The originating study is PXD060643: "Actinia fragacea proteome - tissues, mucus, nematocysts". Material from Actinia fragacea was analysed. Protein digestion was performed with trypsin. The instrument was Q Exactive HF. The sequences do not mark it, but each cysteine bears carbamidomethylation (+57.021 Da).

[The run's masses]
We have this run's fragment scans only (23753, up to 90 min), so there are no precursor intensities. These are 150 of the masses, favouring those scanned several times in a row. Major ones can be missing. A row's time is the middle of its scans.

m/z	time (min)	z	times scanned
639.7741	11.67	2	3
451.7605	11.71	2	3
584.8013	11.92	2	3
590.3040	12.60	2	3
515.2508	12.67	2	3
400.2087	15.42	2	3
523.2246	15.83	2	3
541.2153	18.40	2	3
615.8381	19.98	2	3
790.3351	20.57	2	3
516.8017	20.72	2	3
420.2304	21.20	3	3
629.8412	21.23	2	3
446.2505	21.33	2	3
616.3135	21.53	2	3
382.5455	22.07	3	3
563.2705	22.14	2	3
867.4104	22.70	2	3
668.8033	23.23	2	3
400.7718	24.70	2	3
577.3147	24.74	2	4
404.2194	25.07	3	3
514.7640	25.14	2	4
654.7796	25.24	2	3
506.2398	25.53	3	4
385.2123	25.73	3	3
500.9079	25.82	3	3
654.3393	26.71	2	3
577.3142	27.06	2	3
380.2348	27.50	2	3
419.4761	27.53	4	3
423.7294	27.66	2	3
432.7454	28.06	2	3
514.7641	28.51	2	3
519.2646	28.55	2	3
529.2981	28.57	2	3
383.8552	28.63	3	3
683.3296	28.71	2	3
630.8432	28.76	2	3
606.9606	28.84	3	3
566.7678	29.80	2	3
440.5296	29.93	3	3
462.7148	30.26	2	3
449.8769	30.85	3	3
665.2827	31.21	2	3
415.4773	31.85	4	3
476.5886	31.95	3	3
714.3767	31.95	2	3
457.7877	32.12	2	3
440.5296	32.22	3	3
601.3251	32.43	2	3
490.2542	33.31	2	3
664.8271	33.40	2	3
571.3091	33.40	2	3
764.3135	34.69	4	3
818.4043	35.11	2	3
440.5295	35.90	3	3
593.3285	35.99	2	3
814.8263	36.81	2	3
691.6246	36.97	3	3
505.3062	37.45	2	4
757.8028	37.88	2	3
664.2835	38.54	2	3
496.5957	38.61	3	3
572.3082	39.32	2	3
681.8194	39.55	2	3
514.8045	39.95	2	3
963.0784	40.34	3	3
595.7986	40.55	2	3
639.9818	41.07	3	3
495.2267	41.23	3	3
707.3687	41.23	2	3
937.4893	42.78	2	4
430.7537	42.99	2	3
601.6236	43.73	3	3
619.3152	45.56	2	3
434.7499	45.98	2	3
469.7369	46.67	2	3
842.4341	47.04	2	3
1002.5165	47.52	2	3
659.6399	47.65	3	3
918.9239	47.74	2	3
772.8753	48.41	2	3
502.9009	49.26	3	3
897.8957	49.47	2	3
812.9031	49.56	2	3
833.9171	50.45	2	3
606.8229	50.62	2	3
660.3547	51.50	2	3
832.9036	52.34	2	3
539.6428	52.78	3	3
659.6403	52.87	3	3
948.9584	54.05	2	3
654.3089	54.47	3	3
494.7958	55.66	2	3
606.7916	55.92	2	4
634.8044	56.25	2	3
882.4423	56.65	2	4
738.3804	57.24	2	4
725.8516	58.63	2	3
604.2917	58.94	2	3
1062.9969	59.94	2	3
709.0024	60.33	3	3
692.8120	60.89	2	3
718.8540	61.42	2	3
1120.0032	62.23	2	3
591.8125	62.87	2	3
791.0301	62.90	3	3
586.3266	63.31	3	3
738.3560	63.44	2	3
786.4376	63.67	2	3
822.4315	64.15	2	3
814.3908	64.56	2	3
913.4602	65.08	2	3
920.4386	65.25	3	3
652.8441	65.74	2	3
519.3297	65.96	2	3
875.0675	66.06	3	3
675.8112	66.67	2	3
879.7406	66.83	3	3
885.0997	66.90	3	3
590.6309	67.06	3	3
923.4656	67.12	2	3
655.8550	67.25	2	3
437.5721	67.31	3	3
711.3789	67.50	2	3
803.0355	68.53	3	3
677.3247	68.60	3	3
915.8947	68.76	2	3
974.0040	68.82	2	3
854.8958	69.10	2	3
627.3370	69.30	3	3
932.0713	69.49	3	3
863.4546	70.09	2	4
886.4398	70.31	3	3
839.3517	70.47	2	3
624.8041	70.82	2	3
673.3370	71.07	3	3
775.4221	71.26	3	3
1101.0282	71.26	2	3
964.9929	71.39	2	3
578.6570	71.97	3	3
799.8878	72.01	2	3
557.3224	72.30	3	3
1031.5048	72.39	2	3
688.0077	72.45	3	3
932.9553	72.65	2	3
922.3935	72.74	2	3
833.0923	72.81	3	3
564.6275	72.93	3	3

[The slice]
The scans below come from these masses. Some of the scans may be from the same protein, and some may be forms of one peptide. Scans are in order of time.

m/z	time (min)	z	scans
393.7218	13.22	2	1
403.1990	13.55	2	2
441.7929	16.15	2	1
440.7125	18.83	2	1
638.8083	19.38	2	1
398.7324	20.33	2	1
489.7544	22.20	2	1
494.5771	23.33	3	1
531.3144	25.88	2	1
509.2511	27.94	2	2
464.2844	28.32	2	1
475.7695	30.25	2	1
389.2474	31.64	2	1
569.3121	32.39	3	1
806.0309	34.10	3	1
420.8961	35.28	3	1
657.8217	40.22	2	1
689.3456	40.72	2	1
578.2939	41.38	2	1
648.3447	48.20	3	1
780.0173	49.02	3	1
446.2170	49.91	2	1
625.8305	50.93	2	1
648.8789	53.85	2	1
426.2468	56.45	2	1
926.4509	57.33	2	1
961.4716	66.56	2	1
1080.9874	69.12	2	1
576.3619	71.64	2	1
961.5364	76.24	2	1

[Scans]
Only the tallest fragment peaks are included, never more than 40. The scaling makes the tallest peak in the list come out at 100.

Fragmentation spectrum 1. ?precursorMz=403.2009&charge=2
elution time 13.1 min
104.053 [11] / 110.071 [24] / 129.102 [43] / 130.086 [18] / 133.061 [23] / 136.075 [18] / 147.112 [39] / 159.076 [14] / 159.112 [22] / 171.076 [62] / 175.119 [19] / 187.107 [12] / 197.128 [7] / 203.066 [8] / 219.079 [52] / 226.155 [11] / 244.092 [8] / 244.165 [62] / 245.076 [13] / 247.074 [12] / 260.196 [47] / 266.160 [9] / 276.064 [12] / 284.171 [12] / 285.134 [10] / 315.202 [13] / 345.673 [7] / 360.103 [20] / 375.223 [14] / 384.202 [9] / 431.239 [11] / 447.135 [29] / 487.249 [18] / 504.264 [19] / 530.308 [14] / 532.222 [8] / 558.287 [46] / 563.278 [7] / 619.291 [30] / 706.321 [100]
Peak labels: y6+ = 706.32 | y2+ = 260.20 | y1-H2O+ = 129.10 | y1+ = 147.11 | y5+ = 619.29 | internal SDED = 447.14 | a2+ = 159.11 | internal DED = 360.10 | y4+ = 504.26 | y1-NH3+ = 130.09 | y3+ = 375.22 | b2+ = 187.11
Peptide call: VSDEDLK, probability 99%

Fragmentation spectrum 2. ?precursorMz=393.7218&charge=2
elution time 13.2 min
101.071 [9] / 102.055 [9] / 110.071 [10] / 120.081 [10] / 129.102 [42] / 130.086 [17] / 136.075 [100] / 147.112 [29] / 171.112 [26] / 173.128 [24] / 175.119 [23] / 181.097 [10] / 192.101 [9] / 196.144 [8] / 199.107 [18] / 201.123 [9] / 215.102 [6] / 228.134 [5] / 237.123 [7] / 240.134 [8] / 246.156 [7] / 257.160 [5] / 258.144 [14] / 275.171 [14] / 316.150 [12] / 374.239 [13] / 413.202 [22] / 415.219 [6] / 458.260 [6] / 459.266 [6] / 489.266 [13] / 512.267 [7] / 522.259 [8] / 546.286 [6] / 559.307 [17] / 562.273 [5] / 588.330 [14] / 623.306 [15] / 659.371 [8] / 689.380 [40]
Peak labels: y1-H2O+ = 129.10 | y6+ = 689.38 | y1+ = 147.11 | a2+ = 171.11 | internal TV-CO = 173.13 | b4+ = 413.20 | b2+ = 199.11 | y1-NH3+ = 130.09 | b6-NH3+ = 623.31 | y5+ = 588.33 | y2+ = 275.17 | y2-NH3+ = 258.14 | y4+ = 489.27 | y3+ = 374.24 | internal TVD = 316.15 | b2-H2O+ = 181.10 | internal TV = 201.12 | Imm-Q = 101.07 | b5+ = 512.27 | internal VD = 215.10 | internal TVDV = 415.22 | y2-H2O+ = 257.16 | internal VQ = 228.13
Peptide call: PTVDVQK, probability 99%

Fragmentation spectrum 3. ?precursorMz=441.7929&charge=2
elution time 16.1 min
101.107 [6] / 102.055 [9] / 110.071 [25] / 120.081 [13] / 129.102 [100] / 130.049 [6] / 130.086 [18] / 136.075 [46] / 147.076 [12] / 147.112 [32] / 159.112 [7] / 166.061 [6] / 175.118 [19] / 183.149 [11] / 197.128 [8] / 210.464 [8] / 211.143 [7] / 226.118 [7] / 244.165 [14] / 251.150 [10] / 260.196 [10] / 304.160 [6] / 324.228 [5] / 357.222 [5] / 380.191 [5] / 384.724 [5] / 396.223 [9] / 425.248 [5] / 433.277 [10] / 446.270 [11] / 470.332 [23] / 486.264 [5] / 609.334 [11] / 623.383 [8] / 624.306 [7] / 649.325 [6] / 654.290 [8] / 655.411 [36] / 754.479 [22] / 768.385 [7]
Peak labels: y1-H2O+ = 129.10 | y6+ = 655.41 | y1+ = 147.11 | y4+ = 470.33 | y7+ = 754.48 | y1-NH3+ = 130.09 | y2+ = 260.20 | p-NH3++ = 433.28 | b4-NH3+ = 396.22 | b6+ = 623.38 | b2-NH3+ = 211.14 | a1+ = 101.11 | internal PLL = 324.23
Peptide call: KVGQPLLK, probability 99%

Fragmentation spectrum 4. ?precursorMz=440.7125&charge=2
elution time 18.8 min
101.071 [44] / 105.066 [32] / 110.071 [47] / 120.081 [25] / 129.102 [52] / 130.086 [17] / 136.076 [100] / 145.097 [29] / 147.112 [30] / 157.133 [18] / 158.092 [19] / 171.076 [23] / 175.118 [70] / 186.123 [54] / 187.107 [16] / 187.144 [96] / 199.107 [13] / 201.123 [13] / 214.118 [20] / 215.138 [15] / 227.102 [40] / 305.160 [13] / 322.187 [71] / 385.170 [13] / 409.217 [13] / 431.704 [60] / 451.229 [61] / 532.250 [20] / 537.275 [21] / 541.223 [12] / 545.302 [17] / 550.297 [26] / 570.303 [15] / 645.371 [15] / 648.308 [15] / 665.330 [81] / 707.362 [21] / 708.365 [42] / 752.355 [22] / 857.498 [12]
Peak labels: y5+ = 665.33 | y2+ = 322.19 | y1+ = 175.12 | y3+ = 451.23 | p-H2O++ = 431.70 | a1+ = 101.07 | y4+ = 550.30 | Imm-F = 120.08 | y6+ = 752.36 | y1-NH3+ = 158.09 | y2-NH3+ = 305.16 | b5-H2O+ = 541.22
Peptide call: QSDVEFR, probability 99%

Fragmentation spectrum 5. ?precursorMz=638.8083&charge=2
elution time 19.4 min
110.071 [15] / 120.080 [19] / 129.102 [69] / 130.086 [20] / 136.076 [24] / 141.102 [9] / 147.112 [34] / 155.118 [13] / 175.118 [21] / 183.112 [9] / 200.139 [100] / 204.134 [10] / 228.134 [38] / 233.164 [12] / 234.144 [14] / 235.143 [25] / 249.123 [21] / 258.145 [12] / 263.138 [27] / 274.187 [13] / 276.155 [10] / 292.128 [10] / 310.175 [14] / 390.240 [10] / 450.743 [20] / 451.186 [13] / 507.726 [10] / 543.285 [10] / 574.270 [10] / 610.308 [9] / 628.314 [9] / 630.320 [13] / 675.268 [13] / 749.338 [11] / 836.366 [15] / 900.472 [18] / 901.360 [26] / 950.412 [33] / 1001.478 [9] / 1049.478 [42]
Peak labels: a2+ = 200.14 | y1-H2O+ = 129.10 | y9+ = 1049.48 | b2+ = 228.13 | y1+ = 147.11 | y8+ = 950.41 | Imm-Y = 136.08 | y1-NH3+ = 130.09 | Imm-H = 110.07 | y7+ = 836.37 | y2+ = 310.18 | y6+ = 749.34
Peptide call: NIVNSGHMNYK, probability 99%

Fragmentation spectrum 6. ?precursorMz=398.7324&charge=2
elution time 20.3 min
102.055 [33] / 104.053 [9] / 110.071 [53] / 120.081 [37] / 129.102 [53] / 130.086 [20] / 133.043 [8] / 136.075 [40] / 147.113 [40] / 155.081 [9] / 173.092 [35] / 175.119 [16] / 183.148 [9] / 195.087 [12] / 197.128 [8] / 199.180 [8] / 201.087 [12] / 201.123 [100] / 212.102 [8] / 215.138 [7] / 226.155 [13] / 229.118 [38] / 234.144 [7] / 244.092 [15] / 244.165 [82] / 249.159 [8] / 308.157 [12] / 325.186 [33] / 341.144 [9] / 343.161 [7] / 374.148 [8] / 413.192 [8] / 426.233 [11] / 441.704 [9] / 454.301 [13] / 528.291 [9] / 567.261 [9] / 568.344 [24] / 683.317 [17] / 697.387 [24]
Peak labels: a2+ = 201.12 | y2+ = 244.17 | y1-H2O+ = 129.10 | y1+ = 147.11 | b2+ = 229.12 | Imm-E = 102.06 | internal NPI = 325.19 | y6+ = 697.39 | y5+ = 568.34 | y1-NH3+ = 130.09 | y4+ = 454.30 | y2-H2O+ = 226.16 | internal ENP = 341.14 | b3+ = 343.16
Peptide call: VENPIPK, probability 99%

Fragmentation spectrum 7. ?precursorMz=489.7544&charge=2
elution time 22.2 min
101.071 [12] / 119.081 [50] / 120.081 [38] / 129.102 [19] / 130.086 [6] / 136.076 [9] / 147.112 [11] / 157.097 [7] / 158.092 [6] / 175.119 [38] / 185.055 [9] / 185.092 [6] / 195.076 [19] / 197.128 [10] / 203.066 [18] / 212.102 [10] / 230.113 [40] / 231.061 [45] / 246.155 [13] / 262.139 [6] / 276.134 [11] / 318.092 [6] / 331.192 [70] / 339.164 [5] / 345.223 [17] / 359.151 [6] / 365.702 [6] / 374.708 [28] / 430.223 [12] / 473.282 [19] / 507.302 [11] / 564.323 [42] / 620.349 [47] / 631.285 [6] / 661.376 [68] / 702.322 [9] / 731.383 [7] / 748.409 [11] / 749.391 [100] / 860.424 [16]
Peak labels: y6+ = 749.39 | y5+ = 620.35 | b2+ = 230.11 | y1+ = 175.12 | Imm-F = 120.08 | y4+ = 473.28 | y3+ = 345.22 | y7-NH3+ = 860.42 | y2+ = 246.16 | y7-H2O++ = 430.22 | Imm-Q = 101.07 | internal FQ = 276.13 | b2-H2O+ = 212.10 | y6-H2O+ = 731.38 | b3+ = 359.15 | y1-NH3+ = 158.09
Peptide call: TQEFQVAR, probability 99%

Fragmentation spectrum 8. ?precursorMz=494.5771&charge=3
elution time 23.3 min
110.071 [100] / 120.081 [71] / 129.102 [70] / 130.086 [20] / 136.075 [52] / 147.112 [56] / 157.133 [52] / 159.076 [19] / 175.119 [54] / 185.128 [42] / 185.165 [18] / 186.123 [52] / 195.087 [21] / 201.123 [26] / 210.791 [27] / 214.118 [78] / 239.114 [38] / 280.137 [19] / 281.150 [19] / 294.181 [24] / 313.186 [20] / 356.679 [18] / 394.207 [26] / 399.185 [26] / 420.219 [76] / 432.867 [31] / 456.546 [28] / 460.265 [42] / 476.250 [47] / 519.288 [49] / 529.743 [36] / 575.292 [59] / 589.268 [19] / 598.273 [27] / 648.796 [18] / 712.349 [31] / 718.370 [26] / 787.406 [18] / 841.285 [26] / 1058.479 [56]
Peak labels: Imm-H = 110.07 | y4+ = 575.29 | y8+ = 1058.48 | y1+ = 175.12 | a2+ = 157.13 | y3+ = 460.27 | b2+ = 185.13 | y8++ = 529.74 | y10+++ = 432.87 | y5+ = 712.35 | y11+++ = 456.55 | y9++ = 598.27 | y9+++ = 399.19 | y9-H2O++ = 589.27 | y5++ = 356.68 | y10++ = 648.80
Peptide call: LATHSCVHDWVR picked at isotope +1, probability 99%

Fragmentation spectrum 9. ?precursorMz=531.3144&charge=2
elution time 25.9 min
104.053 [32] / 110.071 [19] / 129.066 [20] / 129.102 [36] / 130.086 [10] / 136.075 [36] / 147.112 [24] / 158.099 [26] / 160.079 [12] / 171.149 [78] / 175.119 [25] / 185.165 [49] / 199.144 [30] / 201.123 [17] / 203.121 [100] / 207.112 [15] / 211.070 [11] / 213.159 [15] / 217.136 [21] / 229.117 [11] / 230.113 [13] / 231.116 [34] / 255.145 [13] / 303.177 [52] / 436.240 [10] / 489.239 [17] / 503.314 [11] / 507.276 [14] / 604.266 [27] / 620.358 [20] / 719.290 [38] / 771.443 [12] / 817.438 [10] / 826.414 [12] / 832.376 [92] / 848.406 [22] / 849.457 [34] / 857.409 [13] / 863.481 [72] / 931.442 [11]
Peak labels: a2+ = 185.17 | y1-H2O+ = 129.10 | y8+ = 849.46 | y1+ = 147.11 | y6+ = 620.36 | b2+ = 213.16 | y5+ = 507.28 | y4+ = 436.24 | y1-NH3+ = 130.09
Peptide call: LVTQLASTTK, probability 90%

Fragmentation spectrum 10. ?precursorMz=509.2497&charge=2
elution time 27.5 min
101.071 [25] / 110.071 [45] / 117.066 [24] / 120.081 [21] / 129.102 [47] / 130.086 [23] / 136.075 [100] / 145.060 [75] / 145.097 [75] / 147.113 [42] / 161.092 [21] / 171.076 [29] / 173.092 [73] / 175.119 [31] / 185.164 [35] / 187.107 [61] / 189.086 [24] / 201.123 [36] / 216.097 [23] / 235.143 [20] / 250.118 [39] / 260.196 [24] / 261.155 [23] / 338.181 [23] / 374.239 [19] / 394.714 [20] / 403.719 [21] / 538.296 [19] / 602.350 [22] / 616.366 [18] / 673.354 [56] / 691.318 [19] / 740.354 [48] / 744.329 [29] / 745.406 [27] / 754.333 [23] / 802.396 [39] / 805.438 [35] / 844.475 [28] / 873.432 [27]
Peak labels: Imm-Y = 136.08 | b2+ = 145.06 | y5+ = 673.35 | y1-H2O+ = 129.10 | y1+ = 147.11 | y6+ = 802.40 | y7+ = 873.43 | a2+ = 117.07 | y2+ = 260.20 | b3+ = 216.10 | y1-NH3+ = 130.09
Peptide call: SGAEYSYLK, probability 99%

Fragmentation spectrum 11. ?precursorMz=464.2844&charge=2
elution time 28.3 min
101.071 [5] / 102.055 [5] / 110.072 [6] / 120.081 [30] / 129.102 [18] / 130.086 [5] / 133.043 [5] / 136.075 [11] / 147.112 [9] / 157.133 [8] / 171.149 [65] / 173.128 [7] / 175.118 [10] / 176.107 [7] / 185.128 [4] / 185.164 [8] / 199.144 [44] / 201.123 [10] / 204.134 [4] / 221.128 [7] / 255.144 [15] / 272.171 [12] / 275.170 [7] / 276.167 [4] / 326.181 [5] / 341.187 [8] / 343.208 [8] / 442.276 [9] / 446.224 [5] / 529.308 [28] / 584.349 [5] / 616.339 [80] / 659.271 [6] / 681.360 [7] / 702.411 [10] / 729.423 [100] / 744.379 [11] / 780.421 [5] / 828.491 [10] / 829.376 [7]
Peak labels: y7+ = 729.42 | y6+ = 616.34 | a2+ = 171.15 | b2+ = 199.14 | y5+ = 529.31 | y2-NH3+ = 255.14 | y2+ = 272.17 | internal IS = 201.12 | y1+ = 175.12 | y8+ = 828.49 | y4+ = 442.28 | y3+ = 343.21 | internal IS-CO = 173.13 | y3-NH3+ = 326.18
Peptide call: VVISSVAPR, probability 99%

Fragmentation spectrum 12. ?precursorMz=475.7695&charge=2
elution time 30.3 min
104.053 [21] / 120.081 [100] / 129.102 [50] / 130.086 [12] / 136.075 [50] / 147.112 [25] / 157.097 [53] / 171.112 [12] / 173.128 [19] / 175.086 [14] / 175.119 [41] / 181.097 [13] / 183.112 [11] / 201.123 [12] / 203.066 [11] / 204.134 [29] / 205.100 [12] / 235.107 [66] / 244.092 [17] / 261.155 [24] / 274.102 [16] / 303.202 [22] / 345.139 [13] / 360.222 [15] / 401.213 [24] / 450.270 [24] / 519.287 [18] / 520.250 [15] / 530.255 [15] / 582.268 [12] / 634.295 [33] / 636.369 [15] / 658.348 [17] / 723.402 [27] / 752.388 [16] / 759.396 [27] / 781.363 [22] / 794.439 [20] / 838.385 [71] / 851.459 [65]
Peak labels: Imm-F = 120.08 | y9+ = 851.46 | b2+ = 157.10 | a2+ = 129.10 | y2+ = 204.13 | y7+ = 723.40 | y1+ = 147.11 | y4+ = 450.27 | y3+ = 303.20 | y8+ = 794.44 | y6+ = 636.37 | y1-NH3+ = 130.09
Peptide call: VGASSVFVGK, probability 99%
Probable second peptide in the scan: LGFNCVGGK [z=2] - b2+ = 171.11 | y3+ = 261.16 | y4+ = 360.22 | y5+ = 520.25 | y6+ = 634.30 | y7+ = 781.36 | y8+ = 838.39

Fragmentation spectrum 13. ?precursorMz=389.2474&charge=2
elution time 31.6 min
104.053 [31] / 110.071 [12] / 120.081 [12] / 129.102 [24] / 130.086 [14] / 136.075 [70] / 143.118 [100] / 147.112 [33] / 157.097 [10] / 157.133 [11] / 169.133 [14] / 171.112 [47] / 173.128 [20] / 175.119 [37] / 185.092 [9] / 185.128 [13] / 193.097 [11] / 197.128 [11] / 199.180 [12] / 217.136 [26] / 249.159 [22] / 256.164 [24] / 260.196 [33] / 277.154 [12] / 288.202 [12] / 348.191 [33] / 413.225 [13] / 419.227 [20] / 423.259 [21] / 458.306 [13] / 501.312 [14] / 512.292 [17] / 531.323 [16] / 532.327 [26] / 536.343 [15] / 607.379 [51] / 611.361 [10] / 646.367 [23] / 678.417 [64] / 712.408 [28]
Peak labels: a2+ = 143.12 | Imm-Y = 136.08 | y6+ = 678.42 | y5+ = 607.38 | b2+ = 171.11 | y2+ = 260.20 | y1+ = 147.11 | internal ALY = 348.19 | internal AAL = 256.16 | y1-H2O+ = 129.10 | internal LY-CO = 249.16 | y3+ = 423.26 | internal AALY = 419.23 | y4+ = 536.34 | y1-NH3+ = 130.09 | internal AL = 185.13 | internal LY = 277.15 | internal AL-CO = 157.13
Peptide call: VAALYIK, probability 99%
Probable second peptide in the scan: GLSPVTVVTHR [z=3] - y1+ = 175.12 | y3+ = 413.23 | y4+ = 512.29 | y5+ = 611.36 | y6+ = 712.41

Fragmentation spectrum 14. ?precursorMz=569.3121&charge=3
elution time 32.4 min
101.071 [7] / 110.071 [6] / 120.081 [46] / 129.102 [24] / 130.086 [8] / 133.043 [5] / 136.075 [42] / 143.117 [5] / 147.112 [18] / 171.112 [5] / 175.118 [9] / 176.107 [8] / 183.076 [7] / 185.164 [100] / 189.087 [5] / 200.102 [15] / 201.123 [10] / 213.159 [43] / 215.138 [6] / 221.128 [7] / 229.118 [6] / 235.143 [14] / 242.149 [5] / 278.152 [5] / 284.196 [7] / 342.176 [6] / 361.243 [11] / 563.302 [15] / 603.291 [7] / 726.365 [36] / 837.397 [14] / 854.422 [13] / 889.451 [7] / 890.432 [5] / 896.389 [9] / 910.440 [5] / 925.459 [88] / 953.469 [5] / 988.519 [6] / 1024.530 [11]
Peak labels: Imm-Y = 136.08 | y1-H2O+ = 129.10 | y1+ = 147.11 | p-NH3+++ = 563.30 | a2+ = 235.14 | y2-NH3+ = 201.12 | y1-NH3+ = 130.09 | Imm-Q = 101.07 | y9+ = 889.45 | y6+ = 603.29 | y10+ = 988.52 | Imm-C(cam) = 133.04
Peptide call: YVNVQLVGTKPACGAK picked at isotope +1, probability 80%

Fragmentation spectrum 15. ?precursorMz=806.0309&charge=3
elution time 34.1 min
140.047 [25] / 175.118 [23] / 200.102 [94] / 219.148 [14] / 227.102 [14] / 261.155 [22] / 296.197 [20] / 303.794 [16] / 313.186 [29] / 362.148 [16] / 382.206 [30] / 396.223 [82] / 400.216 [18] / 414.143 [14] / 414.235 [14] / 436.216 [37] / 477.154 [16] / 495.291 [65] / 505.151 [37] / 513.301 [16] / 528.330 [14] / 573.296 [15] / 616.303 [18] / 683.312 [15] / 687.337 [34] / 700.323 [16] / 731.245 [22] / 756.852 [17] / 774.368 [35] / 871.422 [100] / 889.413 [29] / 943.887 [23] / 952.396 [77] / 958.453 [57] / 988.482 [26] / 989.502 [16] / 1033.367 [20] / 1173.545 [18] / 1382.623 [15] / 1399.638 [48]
Peak labels: y9+ = 871.42 | b2+ = 200.10 | b4-H2O+ = 396.22 | y18++ = 952.40 | b5-H2O+ = 495.29 | y10+ = 958.45 | y14+ = 1399.64 | internal PSCC = 505.15 | y9++ = 436.22 | y8+ = 774.37 | y7+ = 687.34 | b3+ = 313.19 | y18-NH3++ = 943.89 | internal PSCCPE = 731.25 | y2+ = 261.16 | y12+ = 1173.55 | b5+ = 513.30 | y14++ = 700.32 | y14-NH3+ = 1382.62 | y5+ = 573.30 | internal PE = 227.10 | b4+ = 414.24
Peptide call: AQITVPSCCPESQSPSGGPSQNK, probability 99%

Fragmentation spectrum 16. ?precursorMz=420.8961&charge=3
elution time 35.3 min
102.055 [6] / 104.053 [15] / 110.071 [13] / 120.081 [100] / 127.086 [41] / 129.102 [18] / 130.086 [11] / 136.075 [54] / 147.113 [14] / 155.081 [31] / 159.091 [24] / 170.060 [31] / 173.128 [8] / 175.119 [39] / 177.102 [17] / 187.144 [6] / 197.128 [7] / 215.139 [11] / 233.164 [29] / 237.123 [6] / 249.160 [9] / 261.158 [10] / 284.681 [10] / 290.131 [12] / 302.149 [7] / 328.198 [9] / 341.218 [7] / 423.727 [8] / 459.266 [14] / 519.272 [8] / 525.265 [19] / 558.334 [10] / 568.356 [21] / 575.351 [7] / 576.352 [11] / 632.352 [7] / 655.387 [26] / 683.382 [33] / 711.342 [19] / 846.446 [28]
Peak labels: Imm-F = 120.08 | Imm-Y = 136.08 | a2+ = 127.09 | y6+ = 683.38 | b2+ = 155.08 | internal FL-CO = 233.16 | y7+ = 846.45 | y5+ = 568.36 | y1-H2O+ = 129.10 | y1+ = 147.11 | y1-NH3+ = 130.09 | y5++ = 284.68 | internal FL = 261.16 | y4++ = 249.16 | y7++ = 423.73 | b3+ = 302.15 | y3+ = 341.22
Peptide call: GPFLYDARPPK, probability 99%

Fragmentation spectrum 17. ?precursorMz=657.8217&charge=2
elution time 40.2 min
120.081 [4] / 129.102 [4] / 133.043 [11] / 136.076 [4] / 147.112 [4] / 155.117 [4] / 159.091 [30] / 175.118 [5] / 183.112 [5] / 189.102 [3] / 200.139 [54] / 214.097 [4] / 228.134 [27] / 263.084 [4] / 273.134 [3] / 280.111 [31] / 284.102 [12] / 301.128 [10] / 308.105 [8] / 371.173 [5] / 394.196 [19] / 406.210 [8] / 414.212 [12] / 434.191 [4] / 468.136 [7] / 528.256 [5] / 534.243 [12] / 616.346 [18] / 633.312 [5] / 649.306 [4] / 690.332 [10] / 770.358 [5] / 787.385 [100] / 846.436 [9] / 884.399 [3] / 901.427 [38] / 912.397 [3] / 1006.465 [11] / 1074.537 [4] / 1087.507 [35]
Peak labels: y7+ = 787.39 | a2+ = 200.14 | y8+ = 901.43 | y9+ = 1087.51 | Imm-W = 159.09 | b2+ = 228.13 | y7++ = 394.20 | y4+ = 534.24 | b3+ = 414.21 | Imm-C(cam) = 133.04 | internal WN = 301.13 | y6+ = 690.33 | y1+ = 175.12 | y7-NH3+ = 770.36 | y5+ = 633.31 | b4+ = 528.26 | p-NH3++ = 649.31 | y8-NH3+ = 884.40 | internal WN-CO = 273.13
Peptide call: NIWNPGVAQCR, probability 99%

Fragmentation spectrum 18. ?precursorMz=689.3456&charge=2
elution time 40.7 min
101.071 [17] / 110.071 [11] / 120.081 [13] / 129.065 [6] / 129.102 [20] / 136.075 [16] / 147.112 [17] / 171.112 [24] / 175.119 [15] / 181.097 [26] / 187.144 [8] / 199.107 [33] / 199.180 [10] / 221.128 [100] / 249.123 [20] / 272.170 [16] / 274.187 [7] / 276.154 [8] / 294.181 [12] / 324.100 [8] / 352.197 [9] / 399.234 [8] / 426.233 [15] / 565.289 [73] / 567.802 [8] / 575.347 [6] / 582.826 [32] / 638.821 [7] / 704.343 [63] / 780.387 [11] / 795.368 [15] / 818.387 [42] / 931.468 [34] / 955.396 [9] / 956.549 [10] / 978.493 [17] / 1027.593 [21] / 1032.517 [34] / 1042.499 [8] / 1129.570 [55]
Peak labels: a2+ = 221.13 | y10++ = 565.29 | y6+ = 704.34 | y10+ = 1129.57 | y7+ = 818.39 | y9+ = 1032.52 | y8+ = 931.47 | internal PT = 199.11 | internal PT-H2O = 181.10 | internal PT-CO = 171.11 | y1-H2O+ = 129.10 | b2+ = 249.12 | y1+ = 147.11 | internal PTIN = 426.23 | Imm-F = 120.08 | y2+ = 276.15 | y11++ = 638.82
Peptide call: TFPTINPTTEEK, probability 99%

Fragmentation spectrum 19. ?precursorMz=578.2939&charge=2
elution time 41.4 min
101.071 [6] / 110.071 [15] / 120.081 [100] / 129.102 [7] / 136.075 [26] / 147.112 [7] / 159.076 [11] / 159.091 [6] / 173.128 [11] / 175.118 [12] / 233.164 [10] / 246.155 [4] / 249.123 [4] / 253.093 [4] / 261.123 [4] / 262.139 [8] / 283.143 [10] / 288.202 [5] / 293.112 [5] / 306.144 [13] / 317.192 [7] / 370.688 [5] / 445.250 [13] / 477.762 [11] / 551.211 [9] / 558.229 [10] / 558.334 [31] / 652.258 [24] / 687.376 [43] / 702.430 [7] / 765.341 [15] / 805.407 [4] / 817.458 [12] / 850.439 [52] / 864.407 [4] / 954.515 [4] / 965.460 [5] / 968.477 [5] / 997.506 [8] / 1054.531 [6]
Peak labels: Imm-F = 120.08 | y7+ = 850.44 | y6+ = 687.38 | y5+ = 558.33 | Imm-Y = 136.08 | b3+ = 306.14 | y4+ = 445.25 | y1+ = 175.12 | b2+ = 159.08 | y8+ = 997.51 | y3+ = 317.19 | y9+ = 1054.53 | Imm-Q = 101.07 | internal YE = 293.11 | y2+ = 246.16
Peptide call: TGFYELQAAR, probability 99%
Probable second peptide in the scan: FEGHSPITVITCEDK [z=3] - y1+ = 147.11 | y2+ = 262.14 | y4+ = 551.21 | b5+ = 558.23 | y5+ = 652.26 | y6+ = 765.34 | y7+ = 864.41 | y8+ = 965.46 | b9+ = 968.48

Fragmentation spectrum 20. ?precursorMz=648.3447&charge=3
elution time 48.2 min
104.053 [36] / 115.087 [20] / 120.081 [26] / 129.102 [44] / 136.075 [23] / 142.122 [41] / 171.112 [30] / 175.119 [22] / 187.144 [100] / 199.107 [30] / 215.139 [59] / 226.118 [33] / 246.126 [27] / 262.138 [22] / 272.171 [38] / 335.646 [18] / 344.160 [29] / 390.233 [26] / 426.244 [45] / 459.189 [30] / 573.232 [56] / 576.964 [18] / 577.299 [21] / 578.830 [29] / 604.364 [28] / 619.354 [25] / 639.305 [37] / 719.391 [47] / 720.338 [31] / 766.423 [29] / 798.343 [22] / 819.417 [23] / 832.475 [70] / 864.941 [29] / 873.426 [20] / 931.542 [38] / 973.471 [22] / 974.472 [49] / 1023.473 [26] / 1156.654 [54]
Peak labels: a2+ = 187.14 | y7+ = 832.48 | b2+ = 215.14 | internal PTMEN = 573.23 | y10+ = 1156.65 | y6+ = 719.39 | y1-H2O+ = 129.10 | y8+ = 931.54 | Imm-M = 104.05 | internal PTME = 459.19 | y10++ = 578.83 | y15++ = 864.94 | y5+ = 604.36 | y3+ = 390.23 | y2+ = 262.14 | y15+++ isotope = 577.30 | y15+++ = 576.96
Peptide call: ITPTMENPQVLDTIKDK, probability 99%

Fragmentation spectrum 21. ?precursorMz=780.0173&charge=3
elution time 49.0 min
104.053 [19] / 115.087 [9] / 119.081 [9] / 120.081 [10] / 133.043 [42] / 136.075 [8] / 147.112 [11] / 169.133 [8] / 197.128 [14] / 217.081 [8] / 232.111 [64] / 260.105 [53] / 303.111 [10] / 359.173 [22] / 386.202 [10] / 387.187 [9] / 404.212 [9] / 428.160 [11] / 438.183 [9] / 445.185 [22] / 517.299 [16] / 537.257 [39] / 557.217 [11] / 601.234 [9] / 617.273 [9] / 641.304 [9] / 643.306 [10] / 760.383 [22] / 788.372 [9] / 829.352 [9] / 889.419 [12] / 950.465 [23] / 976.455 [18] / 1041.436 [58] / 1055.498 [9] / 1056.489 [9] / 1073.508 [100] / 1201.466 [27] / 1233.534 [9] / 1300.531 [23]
Peak labels: y9+ = 1073.51 | Imm-C(cam) = 133.04 | y9++ = 537.26 | y6+ = 760.38 | b5+ = 445.19 | Imm-M = 104.05 | y8+ = 976.46 | y4+ = 517.30 | internal PV = 197.13 | y7+ = 889.42 | internal PSENE = 557.22 | y1+ = 147.11 | b5-NH3+ = 428.16 | internal MGN = 303.11 | Imm-F = 120.08 | y3-H2O+ = 386.20 | y9-H2O+ = 1055.50 | y3-NH3+ = 387.19 | b7+ = 641.30 | a2+ = 115.09 | y10+ = 1233.53 | b8+ = 788.37 | y9-NH3+ = 1056.49 | y3+ = 404.21 | y10++ = 617.27 | internal PV-CO = 169.13 | internal SE = 217.08
Peptide call: AAMGNPVFSETCPSENEIQEK, probability 99%
Probable second peptide in the scan: CVVCPDYDLCMK [z=2] - b2+ = 260.11 | b3+ = 359.17 | y3+ = 438.18 | y6+ = 829.35 | y8+ = 1041.44 | y9+ = 1201.47 | y10+ = 1300.53

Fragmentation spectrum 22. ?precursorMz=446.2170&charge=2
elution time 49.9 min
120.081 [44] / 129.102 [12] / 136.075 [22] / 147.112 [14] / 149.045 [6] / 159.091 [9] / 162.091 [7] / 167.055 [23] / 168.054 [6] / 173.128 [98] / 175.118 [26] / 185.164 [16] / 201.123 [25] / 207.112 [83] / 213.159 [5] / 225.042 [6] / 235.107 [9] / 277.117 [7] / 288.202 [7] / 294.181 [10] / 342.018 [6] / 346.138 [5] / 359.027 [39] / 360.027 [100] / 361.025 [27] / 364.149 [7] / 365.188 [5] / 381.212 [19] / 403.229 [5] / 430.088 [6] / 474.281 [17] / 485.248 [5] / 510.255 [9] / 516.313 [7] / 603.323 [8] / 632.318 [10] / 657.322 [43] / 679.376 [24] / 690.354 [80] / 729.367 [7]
Peak labels: a2+ = 207.11 | Imm-F = 120.08 | y5+ = 657.32 | y3+ = 381.21 | y1+ = 147.11 | y1-H2O+ = 129.10 | y2+ = 294.18 | b2+ = 235.11 | y4+ = 510.26 | internal FES = 364.15 | internal FES-H2O = 346.14
Peptide call: SFFESFK, probability 99%

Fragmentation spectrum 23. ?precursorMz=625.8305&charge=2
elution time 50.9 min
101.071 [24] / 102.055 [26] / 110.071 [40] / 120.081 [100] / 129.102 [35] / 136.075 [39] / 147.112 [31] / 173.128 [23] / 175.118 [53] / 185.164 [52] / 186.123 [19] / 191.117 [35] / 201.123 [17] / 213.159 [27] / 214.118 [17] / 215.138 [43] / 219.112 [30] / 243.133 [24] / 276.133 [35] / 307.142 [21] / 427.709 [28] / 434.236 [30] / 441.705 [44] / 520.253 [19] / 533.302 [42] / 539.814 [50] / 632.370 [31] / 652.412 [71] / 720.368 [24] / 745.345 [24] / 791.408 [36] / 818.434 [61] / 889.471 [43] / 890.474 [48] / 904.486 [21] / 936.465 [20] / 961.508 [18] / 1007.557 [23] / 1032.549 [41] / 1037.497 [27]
Peak labels: Imm-F = 120.08 | y10+ = 1032.55 | y7+ = 791.41 | a2+ = 191.12 | y1-H2O+ = 129.10 | b3+ = 276.13 | y1+ = 147.11 | b2+ = 219.11 | y6+ = 720.37 | y2+ = 307.14 | y8+ = 904.49 | y4+ = 520.25
Peptide call: FAGALASLNVCK, probability 99%
Probable second peptide in the scan: VSQTGAALNAAAGEVVTASR [z=3] - y1+ = 175.12 | y4+ = 434.24 | y5+ = 533.30 | y6+ = 632.37 | y8+ = 818.43 | y9+ = 889.47

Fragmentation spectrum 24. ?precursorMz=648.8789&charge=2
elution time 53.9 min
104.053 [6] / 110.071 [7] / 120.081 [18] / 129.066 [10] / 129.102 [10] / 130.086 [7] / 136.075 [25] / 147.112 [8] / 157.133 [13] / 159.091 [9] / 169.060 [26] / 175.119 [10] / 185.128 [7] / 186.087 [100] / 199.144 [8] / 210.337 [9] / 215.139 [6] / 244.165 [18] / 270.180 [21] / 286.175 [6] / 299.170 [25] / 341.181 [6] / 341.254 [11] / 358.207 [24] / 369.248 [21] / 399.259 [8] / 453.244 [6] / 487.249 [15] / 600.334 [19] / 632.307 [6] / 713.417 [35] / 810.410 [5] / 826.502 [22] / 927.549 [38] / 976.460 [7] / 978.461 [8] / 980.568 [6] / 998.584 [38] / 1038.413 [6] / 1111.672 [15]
Peak labels: b2+ = 186.09 | y9+ = 998.58 | y8+ = 927.55 | y6+ = 713.42 | b2-NH3+ = 169.06 | b3+ = 299.17 | y3+ = 358.21 | y7+ = 826.50 | y5+ = 600.33 | y2+ = 244.17 | y4+ = 487.25 | y10+ = 1111.67 | internal IA-CO = 157.13 | y1-H2O+ = 129.10 | y1+ = 147.11 | internal IATI = 399.26 | internal IA = 185.13 | y1-NH3+ = 130.09 | internal IAT = 286.18 | y9-H2O+ = 980.57 | y3-NH3+ = 341.18 | internal TI = 215.14 | b5-H2O+ = 453.24
Peptide call: GQIATILLENPK, probability 99%

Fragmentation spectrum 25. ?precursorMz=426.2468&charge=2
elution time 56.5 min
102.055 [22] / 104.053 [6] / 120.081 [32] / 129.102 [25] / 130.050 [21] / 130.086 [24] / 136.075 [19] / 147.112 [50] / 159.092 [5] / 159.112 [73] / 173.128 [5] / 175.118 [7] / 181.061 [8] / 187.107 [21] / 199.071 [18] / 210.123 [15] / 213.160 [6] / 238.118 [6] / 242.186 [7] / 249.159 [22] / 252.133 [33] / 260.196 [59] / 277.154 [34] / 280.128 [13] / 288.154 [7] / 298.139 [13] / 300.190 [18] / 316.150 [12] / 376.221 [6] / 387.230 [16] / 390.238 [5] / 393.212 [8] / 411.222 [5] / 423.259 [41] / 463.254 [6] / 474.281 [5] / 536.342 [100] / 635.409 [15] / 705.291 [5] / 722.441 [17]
Peak labels: y4+ = 536.34 | internal SV-CO = 159.11 | y2+ = 260.20 | y1+ = 147.11 | y3+ = 423.26 | internal LY = 277.15 | y1-H2O+ = 129.10 | y1-NH3+ = 130.09 | a1+ = 102.06 | internal LY-CO = 249.16 | internal SV = 187.11 | b1+ = 130.05 | Imm-Y = 136.08 | b2-H2O+ = 199.07 | internal SVL = 300.19 | y6+ = 722.44 | y5+ = 635.41 | b3-H2O+ = 298.14 | b3+ = 316.15 | a3+ = 288.15 | y2-H2O+ = 242.19 | internal VLY = 376.22 | internal SVLY = 463.25 | internal VL = 213.16 | internal LYL = 390.24 | b4-H2O+ = 411.22
Peptide call: (ac)-SSVLYLK, probability 99%

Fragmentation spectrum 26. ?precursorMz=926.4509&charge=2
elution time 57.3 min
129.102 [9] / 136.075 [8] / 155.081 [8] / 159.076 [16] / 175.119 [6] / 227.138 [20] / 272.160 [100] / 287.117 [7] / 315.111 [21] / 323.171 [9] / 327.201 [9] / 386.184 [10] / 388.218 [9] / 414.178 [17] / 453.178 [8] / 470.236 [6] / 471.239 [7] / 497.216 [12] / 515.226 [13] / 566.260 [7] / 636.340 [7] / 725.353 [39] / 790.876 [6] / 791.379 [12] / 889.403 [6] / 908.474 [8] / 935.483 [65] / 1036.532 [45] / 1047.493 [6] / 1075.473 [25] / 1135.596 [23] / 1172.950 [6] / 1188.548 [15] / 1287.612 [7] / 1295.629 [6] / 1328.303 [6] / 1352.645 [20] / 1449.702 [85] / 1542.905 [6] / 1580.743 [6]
Peak labels: b3+ = 272.16 | y14+ = 1449.70 | y9+ = 935.48 | y10+ = 1036.53 | y14++ = 725.35 | y11+ = 1135.60 | internal PGC = 315.11 | y13+ = 1352.65 | internal PGCV = 414.18 | b2+ = 159.08 | internal PGCVT = 515.23 | y1-H2O+ = 129.10 | internal PG = 155.08 | y6+ = 636.34 | y15++ = 790.88 | y12+ = 1295.63 | y15+ = 1580.74
Peptide call: SALMPGCVTPTTSLSAMK, probability 99%

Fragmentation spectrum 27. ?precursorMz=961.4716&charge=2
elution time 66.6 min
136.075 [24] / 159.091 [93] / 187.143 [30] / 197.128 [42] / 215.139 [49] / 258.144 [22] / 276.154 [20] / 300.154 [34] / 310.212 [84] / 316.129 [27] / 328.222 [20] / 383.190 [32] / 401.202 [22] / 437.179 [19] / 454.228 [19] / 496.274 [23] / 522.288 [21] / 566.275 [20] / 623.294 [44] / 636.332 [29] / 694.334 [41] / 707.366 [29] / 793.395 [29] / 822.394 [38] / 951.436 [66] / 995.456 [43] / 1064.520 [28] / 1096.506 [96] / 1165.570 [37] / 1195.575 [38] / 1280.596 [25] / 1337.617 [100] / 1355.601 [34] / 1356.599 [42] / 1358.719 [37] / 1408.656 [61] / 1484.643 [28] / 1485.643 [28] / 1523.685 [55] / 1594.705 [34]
Peak labels: y12+ = 1337.62 | b3-H2O+ = 310.21 | y8+ = 951.44 | y13+ = 1408.66 | y14+ = 1523.69 | b2+ = 215.14 | b2-H2O+ = 197.13 | y7+ = 822.39 | y10+ = 1165.57 | y15+ = 1594.71 | internal LAD = 300.15 | a2+ = 187.14 | y5+ = 636.33 | y6+ = 707.37 | y9+ = 1064.52 | y11+ = 1280.60 | b5-H2O+ = 496.27 | y2-H2O+ = 258.14 | internal TLAD = 401.20 | y4+ = 522.29 | y2+ = 276.15 | b3+ = 328.22
Peptide call: LTLADAGDTIEDANFVEK, probability 99%
Probable second peptide in the scan: SYWECVTSDVAGPMYR [z=2] - b3+ = 437.18 | y4+ = 566.28 | y5+ = 623.29 | y6+ = 694.33 | y7+ = 793.40 | y9+ = 995.46 | y10+ = 1096.51 | y11+ = 1195.58 | y12+ = 1355.60 | y13+ = 1484.64

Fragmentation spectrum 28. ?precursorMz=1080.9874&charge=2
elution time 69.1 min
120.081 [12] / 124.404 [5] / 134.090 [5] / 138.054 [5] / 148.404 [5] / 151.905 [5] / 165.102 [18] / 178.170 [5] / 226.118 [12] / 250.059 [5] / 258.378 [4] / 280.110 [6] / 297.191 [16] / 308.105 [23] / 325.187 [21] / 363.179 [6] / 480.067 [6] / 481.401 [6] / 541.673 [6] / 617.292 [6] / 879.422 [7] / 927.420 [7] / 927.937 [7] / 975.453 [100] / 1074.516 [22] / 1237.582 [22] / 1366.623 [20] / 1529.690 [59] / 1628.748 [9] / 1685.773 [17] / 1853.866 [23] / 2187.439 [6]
Peak labels: y9+ = 975.45 | y13+ = 1529.69 | y17+ = 1853.87 | b2+ = 308.11 | y11+ = 1237.58 | y10+ = 1074.52 | internal PAGV = 325.19 | y12+ = 1366.62 | y15+ = 1685.77 | Imm-F = 120.08 | internal PAG = 226.12 | y14+ = 1628.75 | a2+ = 280.11 | internal PAGVYE = 617.29 | y3+ = 363.18
Peptide call: FCPAGVYEYVPLESGEGMR, probability 99%

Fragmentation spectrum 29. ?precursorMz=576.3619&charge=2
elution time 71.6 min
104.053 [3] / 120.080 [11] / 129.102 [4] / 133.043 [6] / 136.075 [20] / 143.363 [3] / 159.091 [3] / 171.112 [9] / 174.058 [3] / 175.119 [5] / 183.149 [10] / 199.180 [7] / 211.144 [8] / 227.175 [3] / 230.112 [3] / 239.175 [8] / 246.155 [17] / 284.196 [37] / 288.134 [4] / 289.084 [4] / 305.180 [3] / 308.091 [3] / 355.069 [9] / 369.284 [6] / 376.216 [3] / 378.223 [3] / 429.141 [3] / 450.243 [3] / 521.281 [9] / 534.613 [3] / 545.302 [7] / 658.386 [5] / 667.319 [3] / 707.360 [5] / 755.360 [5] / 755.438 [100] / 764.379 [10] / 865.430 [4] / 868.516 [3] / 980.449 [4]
Peak labels: y7+ = 755.44 | b3+ = 284.20 | y2+ = 246.16 | internal IP-CO = 183.15 | b2+ = 171.11 | internal IP = 211.14 | y5+ = 545.30 | internal LI-CO = 199.18 | y1+ = 175.12 | y6+ = 658.39 | y7++ = 378.22 | y8+ = 868.52 | internal LI = 227.18
Peptide call: LGLIPIIADAR, probability 99%

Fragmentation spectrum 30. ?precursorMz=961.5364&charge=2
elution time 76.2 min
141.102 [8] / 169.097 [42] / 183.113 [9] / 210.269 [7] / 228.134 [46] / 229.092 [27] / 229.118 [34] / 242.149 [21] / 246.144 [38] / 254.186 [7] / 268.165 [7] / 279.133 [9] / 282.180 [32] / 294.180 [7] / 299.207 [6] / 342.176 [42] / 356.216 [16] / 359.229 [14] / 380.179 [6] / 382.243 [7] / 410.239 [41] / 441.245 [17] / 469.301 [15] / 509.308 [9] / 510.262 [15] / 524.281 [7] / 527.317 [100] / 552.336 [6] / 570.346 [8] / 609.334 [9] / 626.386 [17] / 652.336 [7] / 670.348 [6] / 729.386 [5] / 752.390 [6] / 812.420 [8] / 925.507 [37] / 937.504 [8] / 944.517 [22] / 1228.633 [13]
Peak labels: y5+ = 527.32 | y2-H2O+ = 228.13 | b3+ = 342.18 | internal PA = 169.10 | internal PAIQ = 410.24 | y2+ = 246.14 | y2-NH3+ = 229.12 | internal PAI = 282.18 | b2+ = 229.09 | internal LQ = 242.15 | y6+ = 626.39 | b4+ = 441.25 | b5-H2O+ = 510.26 | y3+ = 359.23 | b6-H2O+ = 609.33 | b8+ = 812.42 | internal PA-CO = 141.10 | internal VPA = 268.17
Peptide call: NNLVSVNAGLQSVVPAIQV, probability 90%

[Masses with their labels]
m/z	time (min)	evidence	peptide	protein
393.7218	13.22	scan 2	PTVDVQK	Phenylalanine--tRNA ligase beta subunit (A0A6P8IBR1)
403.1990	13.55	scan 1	VSDEDLK	Uncharacterized protein LOC116293550 (A0A6P8HW98)
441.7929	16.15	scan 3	KVGQPLLK	Retinal dehydrogenase 1-like (A0A6P8HH62)
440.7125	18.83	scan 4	QSDVEFR	Glutathione S-transferase DHAR1, mitochondrial-like (A0A6P8HYC5)
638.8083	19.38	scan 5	NIVNSGHMNYK	Uncharacterized protein LOC116309115 (A0A6P8JH65)
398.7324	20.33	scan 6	VENPIPK	Uncharacterized protein LOC116293550 (A0A6P8HW98)
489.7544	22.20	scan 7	TQEFQVAR	Phenylalanine--tRNA ligase beta subunit (A0A6P8IBR1)
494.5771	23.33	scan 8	LATHSCVHDWVR picked at isotope +1	Uncharacterized protein LOC116293550 (A0A6P8HW98)
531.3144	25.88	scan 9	LVTQLASTTK	Nucleoprotein TPR-like isoform X1 (A0A6P8J3F4)
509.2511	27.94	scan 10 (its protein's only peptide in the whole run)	SGAEYSYLK	b(0,+)-type amino acid transporter 1 (A0A6P8J3L0) (rests on one peptide)
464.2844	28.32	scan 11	VVISSVAPR	Eukaryotic translation initiation factor 3 subunit M (A0A6P8IRN8)
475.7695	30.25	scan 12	VGASSVFVGK	Uncharacterized protein LOC116293550 (A0A6P8HW98)
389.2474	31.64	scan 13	VAALYIK	Glutathione S-transferase DHAR1, mitochondrial-like (A0A6P8HYC5)
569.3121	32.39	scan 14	YVNVQLVGTKPACGAK picked at isotope +1 (uncertain)	Leucine--tRNA ligase, cytoplasmic-like (A0A6P8HQ88), if the peptide is right
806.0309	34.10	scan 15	AQITVPSCCPESQSPSGGPSQNK	Uncharacterized protein LOC116309115 (A0A6P8JH65)
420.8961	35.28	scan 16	GPFLYDARPPK	Phenylalanine--tRNA ligase beta subunit (A0A6P8IBR1)
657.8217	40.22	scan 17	NIWNPGVAQCR	Uncharacterized protein LOC116293550 (A0A6P8HW98)
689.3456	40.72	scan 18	TFPTINPTTEEK	Retinal dehydrogenase 1-like (A0A6P8HH62)
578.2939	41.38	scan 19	TGFYELQAAR	Leucine--tRNA ligase, cytoplasmic-like (A0A6P8HQ88)
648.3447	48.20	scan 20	ITPTMENPQVLDTIKDK	Acyl-CoA synthetase short-chain family member 3, mitochondrial (A0A6P8H0F5)
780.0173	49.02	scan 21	AAMGNPVFSETCPSENEIQEK	Glutathione S-transferase DHAR1, mitochondrial-like (A0A6P8HYC5)
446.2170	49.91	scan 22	SFFESFK	Uncharacterized protein LOC116287981 (A0A6P8H2D4)
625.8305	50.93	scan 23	FAGALASLNVCK	Acyl-CoA synthetase short-chain family member 3, mitochondrial (A0A6P8H0F5)
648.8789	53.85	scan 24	GQIATILLENPK	Leucine--tRNA ligase, cytoplasmic-like (A0A6P8HQ88)
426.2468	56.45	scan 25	(ac)-SSVLYLK	Glutathione S-transferase DHAR1, mitochondrial-like (A0A6P8HYC5)
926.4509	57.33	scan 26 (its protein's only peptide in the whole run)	SALMPGCVTPTTSLSAMK	protein kinase C (A0A6P8HJA4) (rests on one peptide)
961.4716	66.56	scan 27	LTLADAGDTIEDANFVEK	Leucine--tRNA ligase, cytoplasmic-like (A0A6P8HQ88)
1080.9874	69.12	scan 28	FCPAGVYEYVPLESGEGMR	Electron transfer flavoprotein-ubiquinone oxidoreductase (A0A6P8H0X8)
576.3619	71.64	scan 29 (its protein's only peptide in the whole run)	LGLIPIIADAR	DNA-directed RNA polymerases I and III subunit RPAC1 (A0A6P8JFD7) (rests on one peptide)
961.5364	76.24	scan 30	NNLVSVNAGLQSVVPAIQV	Eukaryotic translation initiation factor 3 subunit M (A0A6P8IRN8)

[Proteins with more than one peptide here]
- Scans 1, 6, 8, 12 and 17: 5 peptides of Uncharacterized protein LOC116293550 (LOC116293550, A0A6P8HW98, Actinia tenebrosa). These scans cover residues 104-110, 148-158, 192-203, 224-233 and 267-273 of its 443 residues.
- Scans 2, 7 and 16: 3 peptides of Phenylalanine--tRNA ligase beta subunit (LOC116300149, A0A6P8IBR1, Actinia tenebrosa). These scans cover residues 2-8, 162-172 and 437-444 of its 587 residues.
- Scans 3 and 18: 2 peptides of Retinal dehydrogenase 1-like (LOC116289168, A0A6P8HH62, Actinia tenebrosa). These scans cover residues 25-36 and 318-325 of its 488 residues.
- Scans 4, 13, 21 and 25: 4 peptides of Glutathione S-transferase DHAR1, mitochondrial-like (LOC116296503, A0A6P8HYC5, Actinia tenebrosa). These scans cover residues 2-8, 53-59, 174-180 and 210-230 of its 236 residues.
- Scans 5 and 15: 2 peptides of Uncharacterized protein LOC116309115 (LOC116309115, A0A6P8JH65, Actinia tenebrosa). These scans cover residues 41-63 and 192-202 of its 213 residues.
- Scans 11 and 30: 2 peptides of Eukaryotic translation initiation factor 3 subunit M (LOC116304035, A0A6P8IRN8, Actinia tenebrosa). These scans cover residues 333-341 and 360-378 of its 378 residues.
- Scans 19, 24 and 27: 3 peptides of Leucine--tRNA ligase, cytoplasmic-like (LOC116293908, A0A6P8HQ88, Actinia tenebrosa). These scans cover residues 25-42, 107-116 and 394-405 of its 460 residues. Scan 14 may belong here too.
- Scans 20 and 23: 2 peptides of Acyl-CoA synthetase short-chain family member 3, mitochondrial (LOC116286480, A0A6P8H0F5, Actinia tenebrosa). These scans cover residues 156-167 and 665-681 of its 691 residues.